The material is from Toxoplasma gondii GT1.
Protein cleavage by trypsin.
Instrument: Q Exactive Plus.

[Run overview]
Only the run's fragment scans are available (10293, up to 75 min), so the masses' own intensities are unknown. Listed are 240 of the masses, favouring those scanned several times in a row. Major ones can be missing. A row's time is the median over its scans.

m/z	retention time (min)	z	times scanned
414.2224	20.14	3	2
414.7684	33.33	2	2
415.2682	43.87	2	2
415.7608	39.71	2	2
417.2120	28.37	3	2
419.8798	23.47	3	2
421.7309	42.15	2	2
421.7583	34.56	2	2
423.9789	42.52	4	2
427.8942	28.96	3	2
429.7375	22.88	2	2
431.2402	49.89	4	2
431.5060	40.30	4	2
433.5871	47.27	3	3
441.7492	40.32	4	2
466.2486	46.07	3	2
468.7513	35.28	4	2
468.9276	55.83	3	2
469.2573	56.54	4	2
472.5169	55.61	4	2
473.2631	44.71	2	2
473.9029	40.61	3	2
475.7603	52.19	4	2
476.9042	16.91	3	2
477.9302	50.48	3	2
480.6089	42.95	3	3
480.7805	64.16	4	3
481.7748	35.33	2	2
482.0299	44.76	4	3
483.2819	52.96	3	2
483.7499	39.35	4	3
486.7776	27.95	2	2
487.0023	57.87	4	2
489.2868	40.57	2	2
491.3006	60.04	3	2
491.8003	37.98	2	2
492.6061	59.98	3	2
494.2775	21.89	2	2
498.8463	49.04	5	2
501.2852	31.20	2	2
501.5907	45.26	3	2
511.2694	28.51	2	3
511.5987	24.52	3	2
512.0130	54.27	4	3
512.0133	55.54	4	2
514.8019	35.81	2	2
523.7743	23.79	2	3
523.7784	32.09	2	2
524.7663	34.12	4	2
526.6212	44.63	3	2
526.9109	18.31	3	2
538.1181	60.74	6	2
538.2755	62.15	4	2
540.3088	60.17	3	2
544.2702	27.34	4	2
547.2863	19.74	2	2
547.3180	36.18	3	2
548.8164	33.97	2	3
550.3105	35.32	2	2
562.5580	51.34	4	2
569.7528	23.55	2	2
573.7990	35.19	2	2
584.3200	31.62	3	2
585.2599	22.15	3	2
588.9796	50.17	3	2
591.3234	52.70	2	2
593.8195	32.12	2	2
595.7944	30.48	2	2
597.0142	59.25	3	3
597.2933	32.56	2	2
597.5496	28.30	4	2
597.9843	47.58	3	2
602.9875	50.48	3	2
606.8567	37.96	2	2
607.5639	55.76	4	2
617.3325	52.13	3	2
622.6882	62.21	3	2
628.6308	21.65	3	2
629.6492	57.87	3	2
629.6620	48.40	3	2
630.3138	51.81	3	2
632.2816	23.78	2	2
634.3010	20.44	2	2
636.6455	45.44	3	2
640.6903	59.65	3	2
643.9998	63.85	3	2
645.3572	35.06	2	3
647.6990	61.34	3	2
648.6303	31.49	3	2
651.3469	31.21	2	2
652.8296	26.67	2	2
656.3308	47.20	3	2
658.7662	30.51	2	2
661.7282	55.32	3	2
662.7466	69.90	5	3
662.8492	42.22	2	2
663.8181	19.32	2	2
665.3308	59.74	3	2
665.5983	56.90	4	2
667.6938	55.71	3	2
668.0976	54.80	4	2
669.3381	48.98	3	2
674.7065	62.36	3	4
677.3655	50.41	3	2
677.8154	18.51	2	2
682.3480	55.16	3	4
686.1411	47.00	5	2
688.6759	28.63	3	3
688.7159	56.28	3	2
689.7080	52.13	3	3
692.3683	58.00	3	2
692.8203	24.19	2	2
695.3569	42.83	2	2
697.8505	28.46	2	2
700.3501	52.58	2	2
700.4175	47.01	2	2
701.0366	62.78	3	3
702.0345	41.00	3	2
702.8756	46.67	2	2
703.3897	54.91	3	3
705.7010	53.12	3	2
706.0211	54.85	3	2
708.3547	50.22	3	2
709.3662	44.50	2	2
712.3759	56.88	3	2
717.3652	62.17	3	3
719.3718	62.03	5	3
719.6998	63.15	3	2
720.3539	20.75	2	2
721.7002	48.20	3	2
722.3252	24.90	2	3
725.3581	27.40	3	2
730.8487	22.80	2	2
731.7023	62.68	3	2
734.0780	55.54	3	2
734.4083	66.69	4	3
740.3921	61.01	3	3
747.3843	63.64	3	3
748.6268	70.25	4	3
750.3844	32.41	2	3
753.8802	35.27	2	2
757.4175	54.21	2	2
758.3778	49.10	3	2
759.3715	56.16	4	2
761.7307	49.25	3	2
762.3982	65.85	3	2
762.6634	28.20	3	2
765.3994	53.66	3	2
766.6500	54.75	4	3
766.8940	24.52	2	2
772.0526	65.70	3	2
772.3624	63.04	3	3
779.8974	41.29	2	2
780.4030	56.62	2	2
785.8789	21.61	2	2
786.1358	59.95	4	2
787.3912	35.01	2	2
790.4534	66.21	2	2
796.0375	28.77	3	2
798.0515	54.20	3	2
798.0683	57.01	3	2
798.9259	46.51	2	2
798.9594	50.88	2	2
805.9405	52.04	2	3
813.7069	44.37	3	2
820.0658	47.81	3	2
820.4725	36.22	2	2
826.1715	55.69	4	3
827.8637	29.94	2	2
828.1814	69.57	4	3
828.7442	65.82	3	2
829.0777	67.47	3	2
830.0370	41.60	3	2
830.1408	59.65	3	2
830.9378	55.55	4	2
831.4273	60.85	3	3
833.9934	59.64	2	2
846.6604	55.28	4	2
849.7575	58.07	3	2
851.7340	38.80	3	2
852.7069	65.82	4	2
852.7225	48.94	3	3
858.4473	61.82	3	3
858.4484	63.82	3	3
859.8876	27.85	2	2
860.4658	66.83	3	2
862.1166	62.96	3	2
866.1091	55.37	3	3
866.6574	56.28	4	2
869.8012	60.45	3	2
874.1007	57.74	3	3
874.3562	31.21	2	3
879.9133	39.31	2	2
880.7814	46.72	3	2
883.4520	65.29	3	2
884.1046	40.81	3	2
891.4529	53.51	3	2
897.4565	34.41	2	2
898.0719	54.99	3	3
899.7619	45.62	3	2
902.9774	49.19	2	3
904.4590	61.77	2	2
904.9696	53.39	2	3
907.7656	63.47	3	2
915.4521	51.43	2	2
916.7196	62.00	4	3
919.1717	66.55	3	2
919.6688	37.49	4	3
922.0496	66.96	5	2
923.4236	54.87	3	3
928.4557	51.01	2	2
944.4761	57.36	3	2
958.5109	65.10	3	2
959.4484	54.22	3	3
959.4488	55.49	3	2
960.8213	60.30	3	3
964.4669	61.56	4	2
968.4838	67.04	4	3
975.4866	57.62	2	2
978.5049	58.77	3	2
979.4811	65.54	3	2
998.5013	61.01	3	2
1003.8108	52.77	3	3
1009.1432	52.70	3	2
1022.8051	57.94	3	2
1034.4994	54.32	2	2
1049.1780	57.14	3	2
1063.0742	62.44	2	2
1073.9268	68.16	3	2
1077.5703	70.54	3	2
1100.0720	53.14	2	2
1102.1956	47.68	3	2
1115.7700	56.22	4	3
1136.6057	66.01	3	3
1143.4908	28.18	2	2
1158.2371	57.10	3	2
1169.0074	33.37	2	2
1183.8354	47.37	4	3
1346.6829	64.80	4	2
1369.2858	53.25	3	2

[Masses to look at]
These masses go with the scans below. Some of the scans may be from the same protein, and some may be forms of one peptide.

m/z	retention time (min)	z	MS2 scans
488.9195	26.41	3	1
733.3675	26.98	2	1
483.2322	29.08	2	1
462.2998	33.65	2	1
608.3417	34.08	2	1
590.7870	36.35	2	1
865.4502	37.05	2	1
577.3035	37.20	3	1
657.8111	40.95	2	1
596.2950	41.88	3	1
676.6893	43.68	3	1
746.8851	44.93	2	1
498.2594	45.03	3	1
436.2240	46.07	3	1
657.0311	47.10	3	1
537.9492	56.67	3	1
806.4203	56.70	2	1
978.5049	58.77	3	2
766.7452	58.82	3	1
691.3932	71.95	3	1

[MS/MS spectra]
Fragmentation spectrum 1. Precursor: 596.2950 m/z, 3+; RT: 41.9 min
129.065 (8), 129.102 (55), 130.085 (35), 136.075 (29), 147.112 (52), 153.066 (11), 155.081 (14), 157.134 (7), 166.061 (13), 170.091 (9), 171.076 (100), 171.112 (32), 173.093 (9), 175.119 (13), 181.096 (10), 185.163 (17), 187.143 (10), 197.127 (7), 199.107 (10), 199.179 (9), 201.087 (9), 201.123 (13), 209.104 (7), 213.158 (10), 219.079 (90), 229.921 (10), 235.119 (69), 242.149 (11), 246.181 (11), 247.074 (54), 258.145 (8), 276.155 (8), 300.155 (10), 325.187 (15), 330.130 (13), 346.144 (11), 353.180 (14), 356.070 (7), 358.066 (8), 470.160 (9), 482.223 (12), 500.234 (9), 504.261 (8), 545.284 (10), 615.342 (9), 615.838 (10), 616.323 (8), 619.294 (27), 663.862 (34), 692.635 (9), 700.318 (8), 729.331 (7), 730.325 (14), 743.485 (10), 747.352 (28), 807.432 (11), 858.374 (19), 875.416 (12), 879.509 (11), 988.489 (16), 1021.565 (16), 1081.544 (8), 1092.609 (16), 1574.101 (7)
Interpretation: EAGLEAEVLQQDDIEK - 0.99
Peaks accounted for:
129.102: y1-18
130.085: y1-17
147.112: y1
173.093: a2
201.087: b2
242.149: internal AGL
258.145: y2-18
276.155: y2
300.155: internal GLE
330.130: internal EAE
353.180: b4-18
482.223: b5-18
500.234: b5
504.261: y4
619.294: y5
700.318: b7
729.331: y6-18
730.325: y6-17
747.352: y6
858.374: y7-17
875.416: y7
988.489: y8

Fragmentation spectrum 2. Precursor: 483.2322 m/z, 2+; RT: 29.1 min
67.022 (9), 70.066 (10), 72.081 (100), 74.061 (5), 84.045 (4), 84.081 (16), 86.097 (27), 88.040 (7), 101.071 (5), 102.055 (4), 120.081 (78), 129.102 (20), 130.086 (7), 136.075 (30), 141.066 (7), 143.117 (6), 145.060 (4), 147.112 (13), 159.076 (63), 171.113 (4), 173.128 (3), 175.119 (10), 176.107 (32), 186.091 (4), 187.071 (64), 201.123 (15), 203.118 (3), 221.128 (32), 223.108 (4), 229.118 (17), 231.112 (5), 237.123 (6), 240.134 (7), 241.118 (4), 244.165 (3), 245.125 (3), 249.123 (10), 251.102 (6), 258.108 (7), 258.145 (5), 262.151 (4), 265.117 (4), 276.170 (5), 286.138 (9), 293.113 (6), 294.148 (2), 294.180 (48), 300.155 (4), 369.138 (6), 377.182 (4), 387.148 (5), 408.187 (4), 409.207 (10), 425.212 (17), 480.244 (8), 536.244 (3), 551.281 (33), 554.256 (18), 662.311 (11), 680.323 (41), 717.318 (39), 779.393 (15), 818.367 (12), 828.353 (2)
Interpretation: DAVEAADFK - 0.99
Peaks accounted for:
72.081: imm V
84.045: imm E-18
84.081: imm K-17
88.040: a1
102.055: imm E
120.081: imm F
129.102: y1-18
130.086: y1-17
143.117: internal AV-28
147.112: y1
159.076: a2
171.113: internal AV
187.071: b2
201.123: internal VE-28
229.118: internal VE
258.108: internal AAD
258.145: a3
276.170: y2-18
286.138: b3
294.180: y2
300.155: internal AVE
387.148: internal EAAD
409.207: y3
480.244: y4
551.281: y5
662.311: y6-18
680.323: y6
779.393: y7

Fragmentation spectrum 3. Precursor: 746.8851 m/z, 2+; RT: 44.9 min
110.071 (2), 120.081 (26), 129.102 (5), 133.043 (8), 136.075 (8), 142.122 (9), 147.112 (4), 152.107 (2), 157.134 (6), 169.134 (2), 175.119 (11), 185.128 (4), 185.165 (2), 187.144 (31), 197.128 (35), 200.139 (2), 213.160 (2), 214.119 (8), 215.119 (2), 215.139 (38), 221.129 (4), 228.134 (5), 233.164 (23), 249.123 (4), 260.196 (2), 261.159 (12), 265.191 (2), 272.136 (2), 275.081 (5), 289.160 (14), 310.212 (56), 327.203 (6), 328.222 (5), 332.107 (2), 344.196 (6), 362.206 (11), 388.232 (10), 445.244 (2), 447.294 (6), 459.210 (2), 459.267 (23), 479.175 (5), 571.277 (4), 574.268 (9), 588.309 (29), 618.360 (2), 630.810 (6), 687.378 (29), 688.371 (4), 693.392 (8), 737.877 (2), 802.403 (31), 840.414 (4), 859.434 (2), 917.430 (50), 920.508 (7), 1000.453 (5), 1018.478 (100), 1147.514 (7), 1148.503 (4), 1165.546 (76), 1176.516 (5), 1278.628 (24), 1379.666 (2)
Interpretation: LTLFTDDVEAVNR - 0.99
Peaks accounted for:
120.081: imm F
175.119: y1
187.144: a2
197.128: b2-18
214.119: internal VN
215.139: b2
221.129: internal FT-28
233.164: internal LF-28
249.123: internal FT
261.159: internal LF
272.136: y2-17
289.160: y2
310.212: b3-18
328.222: b3
332.107: internal TDD
344.196: y6^2+
362.206: internal TLF
388.232: y3
459.267: y4
479.175: internal FTDD
571.277: y5-17
574.268: y10-18^2+
588.309: y5
630.810: y11-18^2+
687.378: y6
737.877: precursor-18^2+
802.403: y7
917.430: y8
1018.478: y9
1165.546: y10
1278.628: y11
1379.666: y12

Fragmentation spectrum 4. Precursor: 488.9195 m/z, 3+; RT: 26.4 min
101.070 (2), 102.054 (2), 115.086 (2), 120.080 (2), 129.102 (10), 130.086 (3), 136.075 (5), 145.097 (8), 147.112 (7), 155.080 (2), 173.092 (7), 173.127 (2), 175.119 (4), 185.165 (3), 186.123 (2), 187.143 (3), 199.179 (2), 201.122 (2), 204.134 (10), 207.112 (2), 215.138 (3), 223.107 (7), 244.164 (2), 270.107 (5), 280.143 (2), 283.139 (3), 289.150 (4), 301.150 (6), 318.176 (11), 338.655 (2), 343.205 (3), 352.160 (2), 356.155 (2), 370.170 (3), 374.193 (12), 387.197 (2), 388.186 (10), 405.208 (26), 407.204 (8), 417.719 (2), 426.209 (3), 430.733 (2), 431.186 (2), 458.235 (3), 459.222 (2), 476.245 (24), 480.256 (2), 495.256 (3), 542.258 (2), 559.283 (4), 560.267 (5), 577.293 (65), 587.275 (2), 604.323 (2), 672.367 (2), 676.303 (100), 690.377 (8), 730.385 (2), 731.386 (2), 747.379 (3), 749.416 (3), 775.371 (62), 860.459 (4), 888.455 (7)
Interpretation: SYRPGDVITASNGK - 0.99
Peaks accounted for:
129.102: y1-18
130.086: y1-17
136.075: imm Y
145.097: internal TA-28
147.112: y1
155.080: internal PG
173.092: internal TA
186.123: y2-18
187.143: internal IT-28
204.134: y2
215.138: internal IT
223.107: a2
270.107: internal PGD
280.143: y6-18^2+
289.150: y6^2+
301.150: y3-17
318.176: y3
338.655: b6^2+
387.197: y4-18
388.186: b7^2+
405.208: y4
407.204: b3
426.209: internal RPGD
458.235: y5-18
459.222: y5-17
476.245: y5
495.256: b9^2+
559.283: y6-18
560.267: y6-17
577.293: y6
672.367: y7-18
676.303: b6
690.377: y7
747.379: a7
775.371: b7
860.459: a8
888.455: b8

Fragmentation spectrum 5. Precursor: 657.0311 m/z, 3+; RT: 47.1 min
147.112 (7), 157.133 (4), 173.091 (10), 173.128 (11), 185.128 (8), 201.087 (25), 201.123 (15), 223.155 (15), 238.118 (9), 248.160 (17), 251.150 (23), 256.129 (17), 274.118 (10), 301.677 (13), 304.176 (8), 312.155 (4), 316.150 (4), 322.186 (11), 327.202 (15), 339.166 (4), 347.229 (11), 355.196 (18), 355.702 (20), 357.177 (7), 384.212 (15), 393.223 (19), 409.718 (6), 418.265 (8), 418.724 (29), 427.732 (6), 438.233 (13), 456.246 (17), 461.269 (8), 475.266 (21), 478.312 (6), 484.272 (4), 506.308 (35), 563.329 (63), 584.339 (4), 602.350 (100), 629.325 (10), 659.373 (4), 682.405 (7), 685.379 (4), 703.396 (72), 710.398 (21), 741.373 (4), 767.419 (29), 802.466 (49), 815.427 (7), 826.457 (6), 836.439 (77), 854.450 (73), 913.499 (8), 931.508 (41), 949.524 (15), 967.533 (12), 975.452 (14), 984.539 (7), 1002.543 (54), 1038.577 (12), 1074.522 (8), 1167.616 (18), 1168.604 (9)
Interpretation: HLAALGFGSIAEVTPSAVTK - 0.99
Peaks accounted for:
147.112: y1
157.133: internal LA-28
173.091: internal AE-28
185.128: internal LA
201.087: internal AE
201.123: y4-17^2+
223.155: a2
238.118: internal PSA-18
248.160: y2
251.150: b2
256.129: internal PSA
301.677: y6^2+
304.176: b3-18
322.186: b3
347.229: y3
355.196: internal PSAV
355.702: b7^2+
357.177: internal TPSA
384.212: b8^2+
393.223: b4
418.265: y4
418.724: b9-18^2+
427.732: b9^2+
456.246: internal PSAVT
475.266: b10-18^2+
478.312: a5
484.272: b10^2+
506.308: b5
563.329: b6
584.339: y6-18
602.350: y6
682.405: a7
703.396: y7
710.398: b7
767.419: b8
802.466: y8
826.457: a9
836.439: b9-18
854.450: b9
913.499: y9-18
931.508: y9
949.524: b10-18
967.533: b10
984.539: y10-18
1002.543: y10
1038.577: b11
1167.616: b12

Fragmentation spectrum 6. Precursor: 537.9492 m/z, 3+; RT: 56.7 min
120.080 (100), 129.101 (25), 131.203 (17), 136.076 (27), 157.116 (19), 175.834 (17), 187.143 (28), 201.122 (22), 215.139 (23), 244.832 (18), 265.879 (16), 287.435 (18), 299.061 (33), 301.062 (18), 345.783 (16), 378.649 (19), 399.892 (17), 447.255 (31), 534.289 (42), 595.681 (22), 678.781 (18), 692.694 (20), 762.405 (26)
Interpretation: TLVEYIMDISAQTK - 0.90
Peaks accounted for:
129.101: y1-18
136.076: imm Y
187.143: a2
215.139: b2
447.255: y4
534.289: y5
762.405: y7

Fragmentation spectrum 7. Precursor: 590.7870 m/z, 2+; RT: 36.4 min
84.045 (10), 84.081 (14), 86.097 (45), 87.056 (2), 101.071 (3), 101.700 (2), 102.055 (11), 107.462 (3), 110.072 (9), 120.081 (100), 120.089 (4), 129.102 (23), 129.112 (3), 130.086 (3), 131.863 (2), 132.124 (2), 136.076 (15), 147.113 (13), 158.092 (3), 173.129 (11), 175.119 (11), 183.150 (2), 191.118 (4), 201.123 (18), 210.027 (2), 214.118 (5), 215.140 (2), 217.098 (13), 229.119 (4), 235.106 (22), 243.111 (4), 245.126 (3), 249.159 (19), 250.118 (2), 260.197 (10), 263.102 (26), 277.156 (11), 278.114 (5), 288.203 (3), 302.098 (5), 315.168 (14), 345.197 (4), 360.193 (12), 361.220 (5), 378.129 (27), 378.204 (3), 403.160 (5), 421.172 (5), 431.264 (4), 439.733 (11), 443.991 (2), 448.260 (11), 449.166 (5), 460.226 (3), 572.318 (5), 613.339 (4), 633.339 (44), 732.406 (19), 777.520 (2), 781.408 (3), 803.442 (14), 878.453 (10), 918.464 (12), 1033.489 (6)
Interpretation: FDDAVGQGMLK - 0.99
Peaks accounted for:
84.045: imm Q-17
84.081: imm K-17
86.097: imm L/I
101.071: imm Q
120.081: imm F
129.102: y1-18
130.086: y1-17
147.113: y1
235.106: a2
243.111: internal GQG
260.197: y2
263.102: b2
302.098: internal DDA
378.129: b3
421.172: a4
448.260: y4
449.166: b4
633.339: y6
732.406: y7
803.442: y8
918.464: y9
1033.489: y10

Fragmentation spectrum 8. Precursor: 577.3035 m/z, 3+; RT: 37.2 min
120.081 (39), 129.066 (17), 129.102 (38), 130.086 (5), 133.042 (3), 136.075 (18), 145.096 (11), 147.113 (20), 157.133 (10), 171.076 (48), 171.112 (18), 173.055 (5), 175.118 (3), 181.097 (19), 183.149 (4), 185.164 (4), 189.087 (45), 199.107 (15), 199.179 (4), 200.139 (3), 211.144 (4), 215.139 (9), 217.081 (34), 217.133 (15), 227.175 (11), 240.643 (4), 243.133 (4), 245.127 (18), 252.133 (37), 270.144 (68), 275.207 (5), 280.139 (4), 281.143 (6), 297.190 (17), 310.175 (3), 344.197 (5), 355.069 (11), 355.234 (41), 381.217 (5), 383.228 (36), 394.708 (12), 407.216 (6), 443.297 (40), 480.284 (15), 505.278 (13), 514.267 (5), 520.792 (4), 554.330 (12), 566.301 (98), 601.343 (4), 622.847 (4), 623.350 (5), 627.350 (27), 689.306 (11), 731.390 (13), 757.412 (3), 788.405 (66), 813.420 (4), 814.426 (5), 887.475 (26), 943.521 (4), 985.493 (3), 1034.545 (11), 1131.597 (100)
Interpretation: TDPTAIPFVGC(cam)QPAKK - 0.99
Peaks accounted for:
120.081: imm F
129.102: y1-18
130.086: y1-17
133.042: imm C(cam)
147.113: y1
171.112: internal PT-28
181.097: internal PT-18
183.149: internal IP-28
189.087: a2
199.107: internal PT
200.139: internal AK
211.144: internal IP
217.081: b2
217.133: internal PF-28
245.127: internal PF
252.133: internal PTA-18
270.144: internal PTA
275.207: y2
297.190: internal PAK
344.197: internal PFV
383.228: internal PTAI
394.708: y7^2+
443.297: y4
480.284: internal PTAIP
505.278: y14^3+
554.330: y5-17
566.301: y10^2+
622.847: y11^2+
623.350: y11^2+ iso1
627.350: internal PTAIPF
689.306: internal PFVGC(cam)Q
731.390: y6
757.412: y14^2+
788.405: y7
887.475: y8
1034.545: y9
1131.597: y10

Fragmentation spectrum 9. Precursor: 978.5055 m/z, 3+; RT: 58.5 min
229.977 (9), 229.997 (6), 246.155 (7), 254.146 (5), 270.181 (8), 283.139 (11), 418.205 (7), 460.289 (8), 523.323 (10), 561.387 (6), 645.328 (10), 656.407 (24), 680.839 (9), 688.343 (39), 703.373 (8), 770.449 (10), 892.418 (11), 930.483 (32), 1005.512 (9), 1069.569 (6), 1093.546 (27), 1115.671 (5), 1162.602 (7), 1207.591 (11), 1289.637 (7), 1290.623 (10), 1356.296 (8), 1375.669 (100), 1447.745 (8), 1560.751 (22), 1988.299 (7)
Interpretation: VVAPGVYFAQELVNAPANYC(cam)NPVTLAR - 0.90
Peaks accounted for:
246.155: y2
270.181: b3
283.139: internal NAP
460.289: y4
523.323: b6
656.407: y6
688.343: y12^2+
770.449: y7
930.483: y8
1093.546: y9
1207.591: y10
1375.669: y12
1560.751: y14

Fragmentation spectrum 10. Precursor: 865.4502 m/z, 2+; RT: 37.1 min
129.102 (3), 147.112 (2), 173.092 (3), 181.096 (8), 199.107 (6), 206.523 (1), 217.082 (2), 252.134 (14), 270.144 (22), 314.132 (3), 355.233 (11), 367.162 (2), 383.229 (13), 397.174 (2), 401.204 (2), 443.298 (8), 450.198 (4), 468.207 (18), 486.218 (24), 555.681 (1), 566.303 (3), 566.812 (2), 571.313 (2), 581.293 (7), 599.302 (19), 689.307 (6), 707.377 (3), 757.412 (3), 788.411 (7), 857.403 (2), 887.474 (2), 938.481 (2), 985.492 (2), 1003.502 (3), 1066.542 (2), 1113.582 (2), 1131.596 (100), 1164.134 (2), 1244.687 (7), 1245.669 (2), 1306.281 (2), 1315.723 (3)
Same neutral mass as scan 8, at another charge and at about the same time. Shared peaks include that scan's b2, y1, y4, y7, y8, y10, y10^2+ and y14^2+.
Interpretation: TDPTAIPFVGC(cam)QPAKK - 0.99
Peaks accounted for:
129.102: y1-18
147.112: y1
173.092: internal TA
181.096: internal PT-18
199.107: internal PT
217.082: b2
252.134: internal PTA-18
270.144: internal PTA
314.132: b3
383.229: internal PTAI
397.174: b4-18
443.298: y4
468.207: b5-18
486.218: b5
566.303: y10^2+
581.293: b6-18
599.302: b6
689.307: internal PFVGC(cam)Q
757.412: y14^2+
788.411: y7
887.474: y8
1131.596: y10
1244.687: y11
1315.723: y12

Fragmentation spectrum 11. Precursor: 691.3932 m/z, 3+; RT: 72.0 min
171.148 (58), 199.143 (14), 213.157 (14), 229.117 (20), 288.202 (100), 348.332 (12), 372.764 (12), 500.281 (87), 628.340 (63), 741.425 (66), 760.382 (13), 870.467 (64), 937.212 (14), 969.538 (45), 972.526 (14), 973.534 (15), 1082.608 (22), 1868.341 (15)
Interpretation: VVTSFLETLLVELQPDLR - 0.90
Peaks accounted for:
171.148: a2
199.143: b2
213.157: internal LV
229.117: internal VE
288.202: y2
500.281: y4
628.340: y5
741.425: y6
870.467: y7
969.538: y8
972.526: b9-18
973.534: b9-18 iso1
1082.608: y9

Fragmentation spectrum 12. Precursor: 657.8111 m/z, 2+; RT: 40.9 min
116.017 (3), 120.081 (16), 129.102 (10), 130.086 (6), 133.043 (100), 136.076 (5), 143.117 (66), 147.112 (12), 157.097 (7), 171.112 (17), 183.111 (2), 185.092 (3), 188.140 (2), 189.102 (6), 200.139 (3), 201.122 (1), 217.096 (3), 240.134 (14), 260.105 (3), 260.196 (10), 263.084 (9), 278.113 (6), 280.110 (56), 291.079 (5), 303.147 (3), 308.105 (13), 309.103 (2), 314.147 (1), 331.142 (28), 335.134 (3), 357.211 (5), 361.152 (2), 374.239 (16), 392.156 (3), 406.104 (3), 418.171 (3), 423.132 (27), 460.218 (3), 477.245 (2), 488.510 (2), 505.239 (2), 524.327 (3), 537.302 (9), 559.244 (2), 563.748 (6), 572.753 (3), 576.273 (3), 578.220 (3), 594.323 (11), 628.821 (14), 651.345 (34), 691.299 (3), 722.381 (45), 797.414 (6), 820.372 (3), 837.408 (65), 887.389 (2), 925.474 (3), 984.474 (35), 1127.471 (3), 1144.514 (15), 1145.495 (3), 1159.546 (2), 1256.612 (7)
Interpretation: GIC(cam)FDAGGYNLK - 0.99
Peaks accounted for:
120.081: imm F
129.102: y1-18
130.086: y1-17
133.043: imm C(cam)
136.076: imm Y
143.117: a2
147.112: y1
171.112: b2
260.196: y2
278.113: internal YN
280.110: internal C(cam)F-28
303.147: a3
308.105: internal C(cam)F
331.142: b3
335.134: internal GYN
357.211: y3-17
374.239: y3
392.156: internal GGYN
423.132: internal C(cam)FD
537.302: y4
563.748: y10-18^2+
572.753: y10^2+
594.323: y5
651.345: y6
722.381: y7
837.408: y8
984.474: y9
1127.471: y10-17
1144.514: y10

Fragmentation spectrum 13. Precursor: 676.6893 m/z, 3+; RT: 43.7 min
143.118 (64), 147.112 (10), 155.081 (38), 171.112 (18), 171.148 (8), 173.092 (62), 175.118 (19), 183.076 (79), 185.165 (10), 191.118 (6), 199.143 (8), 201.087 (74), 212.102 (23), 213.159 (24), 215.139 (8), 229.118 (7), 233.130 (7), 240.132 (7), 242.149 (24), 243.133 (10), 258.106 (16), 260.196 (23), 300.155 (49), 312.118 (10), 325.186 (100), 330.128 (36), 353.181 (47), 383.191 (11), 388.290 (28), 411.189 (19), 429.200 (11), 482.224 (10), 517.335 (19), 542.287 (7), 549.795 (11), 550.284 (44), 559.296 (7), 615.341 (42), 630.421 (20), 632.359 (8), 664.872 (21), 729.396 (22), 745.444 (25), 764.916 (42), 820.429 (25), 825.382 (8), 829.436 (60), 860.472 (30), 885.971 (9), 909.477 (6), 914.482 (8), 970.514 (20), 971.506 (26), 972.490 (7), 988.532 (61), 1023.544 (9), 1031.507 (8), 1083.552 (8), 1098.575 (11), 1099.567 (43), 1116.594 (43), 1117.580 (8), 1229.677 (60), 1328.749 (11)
Against scan 1, the neutral mass is about 241.18 Da heavier. Shared peaks include scan 1's b2 and y1. Shifted by that mass: scan 1's y2 to 517.335 (y4 here), y4 to 745.444 (y6 here), y5 to 860.472 (y7 here), y6 to 988.532 (y8 here), y7 to 1116.594 (y9 here).
Interpretation: EAGLEAEVLQQDDIEKLK - 0.99
Peaks accounted for:
143.118: internal GL-28
147.112: y1
171.112: internal GL
173.092: a2
183.076: b2-18
185.165: internal VL-28
201.087: b2
213.159: internal VL
215.139: internal LE-28
229.118: internal EV
242.149: internal LQ
243.133: internal LE
258.106: b3
260.196: y2
300.155: internal GLE
312.118: internal EAE-18
330.128: internal EAE
353.181: b4-18
388.290: y3
429.200: internal EAEV
482.224: b5-18
517.335: y4
549.795: y9-18^2+
550.284: y9-17^2+
615.341: y10^2+
630.421: y5
664.872: y11^2+
729.396: y12^2+
745.444: y6
764.916: y13^2+
820.429: y14-18^2+
829.436: y14^2+
860.472: y7
885.971: y15^2+
914.482: y16^2+
970.514: y8-18
971.506: y8-17
988.532: y8
1098.575: y9-18
1099.567: y9-17
1116.594: y9
1229.677: y10
1328.749: y11

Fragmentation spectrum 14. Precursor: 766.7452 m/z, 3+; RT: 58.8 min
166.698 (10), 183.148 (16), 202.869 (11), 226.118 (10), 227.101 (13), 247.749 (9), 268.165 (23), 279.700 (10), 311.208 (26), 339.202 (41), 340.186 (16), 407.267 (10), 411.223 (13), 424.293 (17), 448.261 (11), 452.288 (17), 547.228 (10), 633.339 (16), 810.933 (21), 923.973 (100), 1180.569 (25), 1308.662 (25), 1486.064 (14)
Interpretation: GPIALPELAQKFDDAVGQGMLK - 0.90
Peaks accounted for:
227.101: internal PE
268.165: b3
311.208: a4
339.202: b4
340.186: internal LPE
411.223: internal ALPE
424.293: a5
448.261: y4
452.288: b5
633.339: y6
810.933: y15^2+
923.973: y17^2+
1180.569: y11
1308.662: y12

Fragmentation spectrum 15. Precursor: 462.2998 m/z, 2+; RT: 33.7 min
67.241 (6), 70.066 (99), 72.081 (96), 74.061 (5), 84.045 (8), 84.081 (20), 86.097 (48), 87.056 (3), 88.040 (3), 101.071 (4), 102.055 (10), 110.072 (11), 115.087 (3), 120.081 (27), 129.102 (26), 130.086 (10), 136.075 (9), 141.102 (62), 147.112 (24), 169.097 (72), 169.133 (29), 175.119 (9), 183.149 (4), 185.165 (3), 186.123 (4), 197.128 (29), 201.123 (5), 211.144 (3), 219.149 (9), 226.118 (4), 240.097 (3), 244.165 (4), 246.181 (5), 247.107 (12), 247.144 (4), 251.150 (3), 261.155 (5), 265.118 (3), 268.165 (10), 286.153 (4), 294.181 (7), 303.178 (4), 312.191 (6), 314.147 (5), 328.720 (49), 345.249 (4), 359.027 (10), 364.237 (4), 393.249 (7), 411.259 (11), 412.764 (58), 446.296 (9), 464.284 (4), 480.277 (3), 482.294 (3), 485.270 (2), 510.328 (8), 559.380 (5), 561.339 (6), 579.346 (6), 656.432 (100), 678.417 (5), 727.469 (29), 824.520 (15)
Interpretation: VPAPLTVVK - 0.99
Peaks accounted for:
70.066: imm P
72.081: imm V
74.061: imm T
84.081: imm K-17
86.097: imm L/I
129.102: y1-18
130.086: y1-17
141.102: internal PA-28
147.112: y1
169.097: internal PA
169.133: a2
183.149: internal PL-28
197.128: b2
201.123: internal TV
211.144: internal PL
246.181: y2
268.165: b3
294.181: internal PLT-18
312.191: internal PLT
328.720: y6^2+
345.249: y3
364.237: y7^2+
411.259: internal PLTV
412.764: y8^2+
446.296: y4
480.277: internal PAPLT
510.328: internal PLTVV
559.380: y5
561.339: b6-18
579.346: b6
656.432: y6
678.417: b7
727.469: y7
824.520: y8

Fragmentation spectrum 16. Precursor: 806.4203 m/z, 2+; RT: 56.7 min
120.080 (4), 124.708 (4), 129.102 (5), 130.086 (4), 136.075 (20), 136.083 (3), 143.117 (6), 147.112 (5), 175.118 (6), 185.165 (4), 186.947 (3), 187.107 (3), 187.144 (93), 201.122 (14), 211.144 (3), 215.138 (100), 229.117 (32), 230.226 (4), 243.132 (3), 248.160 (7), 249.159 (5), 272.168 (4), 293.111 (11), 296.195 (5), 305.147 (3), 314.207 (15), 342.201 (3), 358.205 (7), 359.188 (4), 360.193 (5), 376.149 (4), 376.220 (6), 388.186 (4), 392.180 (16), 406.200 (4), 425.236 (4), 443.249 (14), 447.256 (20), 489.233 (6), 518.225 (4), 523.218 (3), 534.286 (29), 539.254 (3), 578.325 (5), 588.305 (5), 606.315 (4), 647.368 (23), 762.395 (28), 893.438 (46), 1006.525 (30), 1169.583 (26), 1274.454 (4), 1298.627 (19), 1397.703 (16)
Same neutral mass as scan 6, in a different charge state and at about the same time. Shared peaks include scan 6's b2, y4, y5 and y7.
Interpretation: TLVEYIMDISAQTK - 0.99
Peaks accounted for:
129.102: y1-18
130.086: y1-17
136.075: imm Y
147.112: y1
187.144: a2
201.122: internal IS
215.138: b2
229.117: internal VE
248.160: y2
293.111: internal EY
296.195: b3-18
314.207: b3
342.201: internal LVE
358.205: y3-18
359.188: y3-17
376.220: y3
388.186: internal EYI-18
392.180: internal VEY
406.200: internal EYI
425.236: b4-18
443.249: b4
447.256: y4
523.218: internal YIMD
534.286: y5
588.305: b5-18
606.315: b5
647.368: y6
762.395: y7
893.438: y8
1006.525: y9
1169.583: y10
1298.627: y11
1397.703: y12

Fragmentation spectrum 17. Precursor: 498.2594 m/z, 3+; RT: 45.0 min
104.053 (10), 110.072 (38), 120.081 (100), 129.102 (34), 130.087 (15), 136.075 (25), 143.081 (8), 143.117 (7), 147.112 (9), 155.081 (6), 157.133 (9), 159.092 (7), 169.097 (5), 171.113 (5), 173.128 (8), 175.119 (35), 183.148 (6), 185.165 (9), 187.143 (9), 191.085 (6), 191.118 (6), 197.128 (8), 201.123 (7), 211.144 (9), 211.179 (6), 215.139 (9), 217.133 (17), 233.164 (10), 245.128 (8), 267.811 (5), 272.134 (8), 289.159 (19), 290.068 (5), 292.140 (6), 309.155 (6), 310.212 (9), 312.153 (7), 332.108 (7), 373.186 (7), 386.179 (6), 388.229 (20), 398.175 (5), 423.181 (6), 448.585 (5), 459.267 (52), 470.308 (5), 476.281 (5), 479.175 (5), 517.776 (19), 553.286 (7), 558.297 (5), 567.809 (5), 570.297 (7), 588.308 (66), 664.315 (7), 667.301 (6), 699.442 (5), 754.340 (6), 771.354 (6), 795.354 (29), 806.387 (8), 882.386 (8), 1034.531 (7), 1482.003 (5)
Same neutral mass as scan 3, at another charge and at about the same time. The peaks in common include scan 3's b2, y1, y2, y3, y4 and y5.
Interpretation: LTLFTDDVEAVNR - 0.99
Peaks accounted for:
120.081: imm F
143.117: internal AV-28
171.113: internal AV
175.119: y1
187.143: a2
197.128: b2-18
215.139: b2
272.134: y2-17
289.159: y2
310.212: b3-18
332.108: internal TDD
388.229: y3
459.267: y4
479.175: internal FTDD
570.297: y5-18
588.308: y5
806.387: b7

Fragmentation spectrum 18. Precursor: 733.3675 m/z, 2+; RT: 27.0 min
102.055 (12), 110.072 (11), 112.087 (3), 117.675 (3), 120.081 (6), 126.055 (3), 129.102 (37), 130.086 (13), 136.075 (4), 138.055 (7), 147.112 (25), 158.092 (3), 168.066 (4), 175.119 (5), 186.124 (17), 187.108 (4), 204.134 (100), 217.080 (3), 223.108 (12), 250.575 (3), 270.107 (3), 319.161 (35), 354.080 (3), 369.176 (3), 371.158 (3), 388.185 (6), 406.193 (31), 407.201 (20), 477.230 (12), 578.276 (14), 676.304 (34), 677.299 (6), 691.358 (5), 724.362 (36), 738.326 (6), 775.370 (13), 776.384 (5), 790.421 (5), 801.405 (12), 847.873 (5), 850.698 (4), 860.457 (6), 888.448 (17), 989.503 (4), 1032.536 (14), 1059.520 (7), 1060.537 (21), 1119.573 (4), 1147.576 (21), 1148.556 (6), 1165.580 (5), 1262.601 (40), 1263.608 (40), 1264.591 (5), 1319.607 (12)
Against scan 4, the neutral mass is about 0.98 Da heavier. Shared peaks include scan 4's b3, b6, b7, b7^2+, b8, y1 and y2. Shifted by that mass: that scan's y3 to 319.161, y4 to 406.193, y5 to 477.230, y6 to 578.276, y7 to 691.358.
Interpretation: SYRPGDVITASN(deam)GK - 0.99
Peaks accounted for:
112.087: imm R-17
129.102: y1-18
130.086: y1-17
136.075: imm Y
147.112: y1
186.124: y2-18
187.108: y2-17
204.134: y2
223.108: a2
270.107: internal PGD
319.161: y3
369.176: internal PGDV
388.185: b7^2+
406.193: y4
407.201: b3
477.230: y5
578.276: y6
676.304: b6
691.358: y7
724.362: precursor-18^2+
775.370: b7
790.421: y8
860.457: a8
888.448: b8
989.503: b9
1059.520: y11
1060.537: b10
1119.573: a11
1147.576: b11
1262.601: b12
1263.608: b12 iso1
1319.607: b13

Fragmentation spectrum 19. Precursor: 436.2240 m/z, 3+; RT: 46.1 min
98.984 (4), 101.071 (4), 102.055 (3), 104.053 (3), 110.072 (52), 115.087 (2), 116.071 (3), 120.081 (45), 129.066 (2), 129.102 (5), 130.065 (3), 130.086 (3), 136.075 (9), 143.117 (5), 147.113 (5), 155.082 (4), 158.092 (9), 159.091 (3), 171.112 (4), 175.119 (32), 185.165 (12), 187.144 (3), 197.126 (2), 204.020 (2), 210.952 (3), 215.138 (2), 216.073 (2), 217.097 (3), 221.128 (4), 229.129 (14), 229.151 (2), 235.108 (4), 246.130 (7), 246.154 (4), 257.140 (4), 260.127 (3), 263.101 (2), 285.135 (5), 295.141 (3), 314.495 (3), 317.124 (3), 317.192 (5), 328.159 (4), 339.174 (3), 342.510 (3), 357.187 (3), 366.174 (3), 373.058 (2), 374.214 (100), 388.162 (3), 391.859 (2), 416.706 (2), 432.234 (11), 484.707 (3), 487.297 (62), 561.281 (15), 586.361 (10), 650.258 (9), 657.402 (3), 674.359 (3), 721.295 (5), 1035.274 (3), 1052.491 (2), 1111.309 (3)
Interpretation: FDMGGAAAVLGAAR - 0.99
Peaks accounted for:
101.071: internal GA-28
104.053: imm M
120.081: imm F
129.066: internal GA
143.117: internal AV-28
158.092: y1-17
171.112: internal AV
175.119: y1
229.129: y2-17
235.108: a2
246.154: y2
263.101: b2
317.124: internal MGGA
317.192: y3
357.187: y4-17
374.214: y4
487.297: y5
586.361: y6
650.258: b7
657.402: y7
721.295: b8

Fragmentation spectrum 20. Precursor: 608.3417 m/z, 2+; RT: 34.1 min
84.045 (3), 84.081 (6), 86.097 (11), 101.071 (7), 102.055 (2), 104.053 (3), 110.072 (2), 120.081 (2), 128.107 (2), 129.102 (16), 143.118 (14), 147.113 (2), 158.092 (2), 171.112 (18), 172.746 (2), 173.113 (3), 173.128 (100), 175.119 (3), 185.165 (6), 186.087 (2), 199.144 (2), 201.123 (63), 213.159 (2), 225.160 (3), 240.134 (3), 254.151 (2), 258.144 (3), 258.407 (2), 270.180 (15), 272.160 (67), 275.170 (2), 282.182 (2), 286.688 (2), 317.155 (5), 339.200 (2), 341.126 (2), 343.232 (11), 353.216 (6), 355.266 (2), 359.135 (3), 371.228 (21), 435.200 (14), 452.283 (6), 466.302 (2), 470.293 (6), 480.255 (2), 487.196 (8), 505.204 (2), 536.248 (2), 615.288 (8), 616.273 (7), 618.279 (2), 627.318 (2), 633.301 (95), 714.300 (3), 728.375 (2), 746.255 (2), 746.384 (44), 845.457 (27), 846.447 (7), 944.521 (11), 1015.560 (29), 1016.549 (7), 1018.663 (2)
Interpretation: TVAVVLPTC(cam)QK - 0.99
Peaks accounted for:
84.045: imm Q-17
84.081: imm K-17
86.097: imm L/I
101.071: imm Q
129.102: y1-18
143.118: internal VA-28
147.113: y1
171.112: internal VA
173.128: a2
185.165: internal VL-28
199.144: internal VV
201.123: b2
213.159: internal VL
254.151: b3-18
258.144: y2-17
270.180: internal VAV
272.160: b3
275.170: y2
317.155: y5^2+
341.126: internal PTC(cam)-18
343.232: a4
353.216: b4-18
359.135: internal PTC(cam)
371.228: b4
435.200: y3
452.283: b5-18
470.293: b5
487.196: internal PTC(cam)Q
536.248: y4
615.288: y5-18
616.273: y5-17
633.301: y5
728.375: y6-18
746.384: y6
845.457: y7
944.521: y8
1015.560: y9

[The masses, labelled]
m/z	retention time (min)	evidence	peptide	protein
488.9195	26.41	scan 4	SYRPGDVITASNGK	Leucyl aminopeptidase LAP (S7UP88)
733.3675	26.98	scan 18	SYRPGDVITASN(deam)GK	Leucyl aminopeptidase LAP (S7UP88)
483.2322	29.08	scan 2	DAVEAADFK	Leucyl aminopeptidase LAP (S7UP88)
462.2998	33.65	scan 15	VPAPLTVVK	Leucyl aminopeptidase LAP (S7UP88)
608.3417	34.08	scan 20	TVAVVLPTC(cam)QK	Leucyl aminopeptidase LAP (S7UP88)
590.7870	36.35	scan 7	FDDAVGQGMLK	Leucyl aminopeptidase LAP (S7UP88)
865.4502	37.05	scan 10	TDPTAIPFVGC(cam)QPAKK	Leucyl aminopeptidase LAP (S7UP88)
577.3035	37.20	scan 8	TDPTAIPFVGC(cam)QPAKK	Leucyl aminopeptidase LAP (S7UP88)
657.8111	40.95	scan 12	GIC(cam)FDAGGYNLK	Leucyl aminopeptidase LAP (S7UP88)
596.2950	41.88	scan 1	EAGLEAEVLQQDDIEK	Leucyl aminopeptidase LAP (S7UP88)
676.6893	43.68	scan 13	EAGLEAEVLQQDDIEKLK	Leucyl aminopeptidase LAP (S7UP88)
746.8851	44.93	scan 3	LTLFTDDVEAVNR	Leucyl aminopeptidase LAP (S7UP88)
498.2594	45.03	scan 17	LTLFTDDVEAVNR	Leucyl aminopeptidase LAP (S7UP88)
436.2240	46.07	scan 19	FDMGGAAAVLGAAR	Leucyl aminopeptidase LAP (S7UP88)
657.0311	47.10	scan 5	HLAALGFGSIAEVTPSAVTK	Leucyl aminopeptidase LAP (S7UP88)
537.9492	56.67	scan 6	TLVEYIMDISAQTK	Leucyl aminopeptidase LAP (S7UP88)
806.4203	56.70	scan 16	TLVEYIMDISAQTK	Leucyl aminopeptidase LAP (S7UP88)
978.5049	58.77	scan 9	VVAPGVYFAQELVNAPANYC(cam)NPVTLAR	Leucyl aminopeptidase LAP (S7UP88)
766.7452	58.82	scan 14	GPIALPELAQKFDDAVGQGMLK	Leucyl aminopeptidase LAP (S7UP88)
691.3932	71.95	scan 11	VVTSFLETLLVELQPDLR	Leucyl aminopeptidase LAP (S7UP88)

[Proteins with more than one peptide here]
- Scans 1, 2, 3, 4, 5, 6, 7, 8, 9, 10, 11, 12, 13, 14, 15, 16, 17, 18, 19 and 20: 16 peptides of Leucyl aminopeptidase LAP (TGGT1_290670, S7UP88). These scans cover residues 222-246, 287-317, 338-357, 376-386, 404-421, 439-451, 458-484, 492-509, 546-557, 568-581, 608-621 and 766-779 of its 781 residues.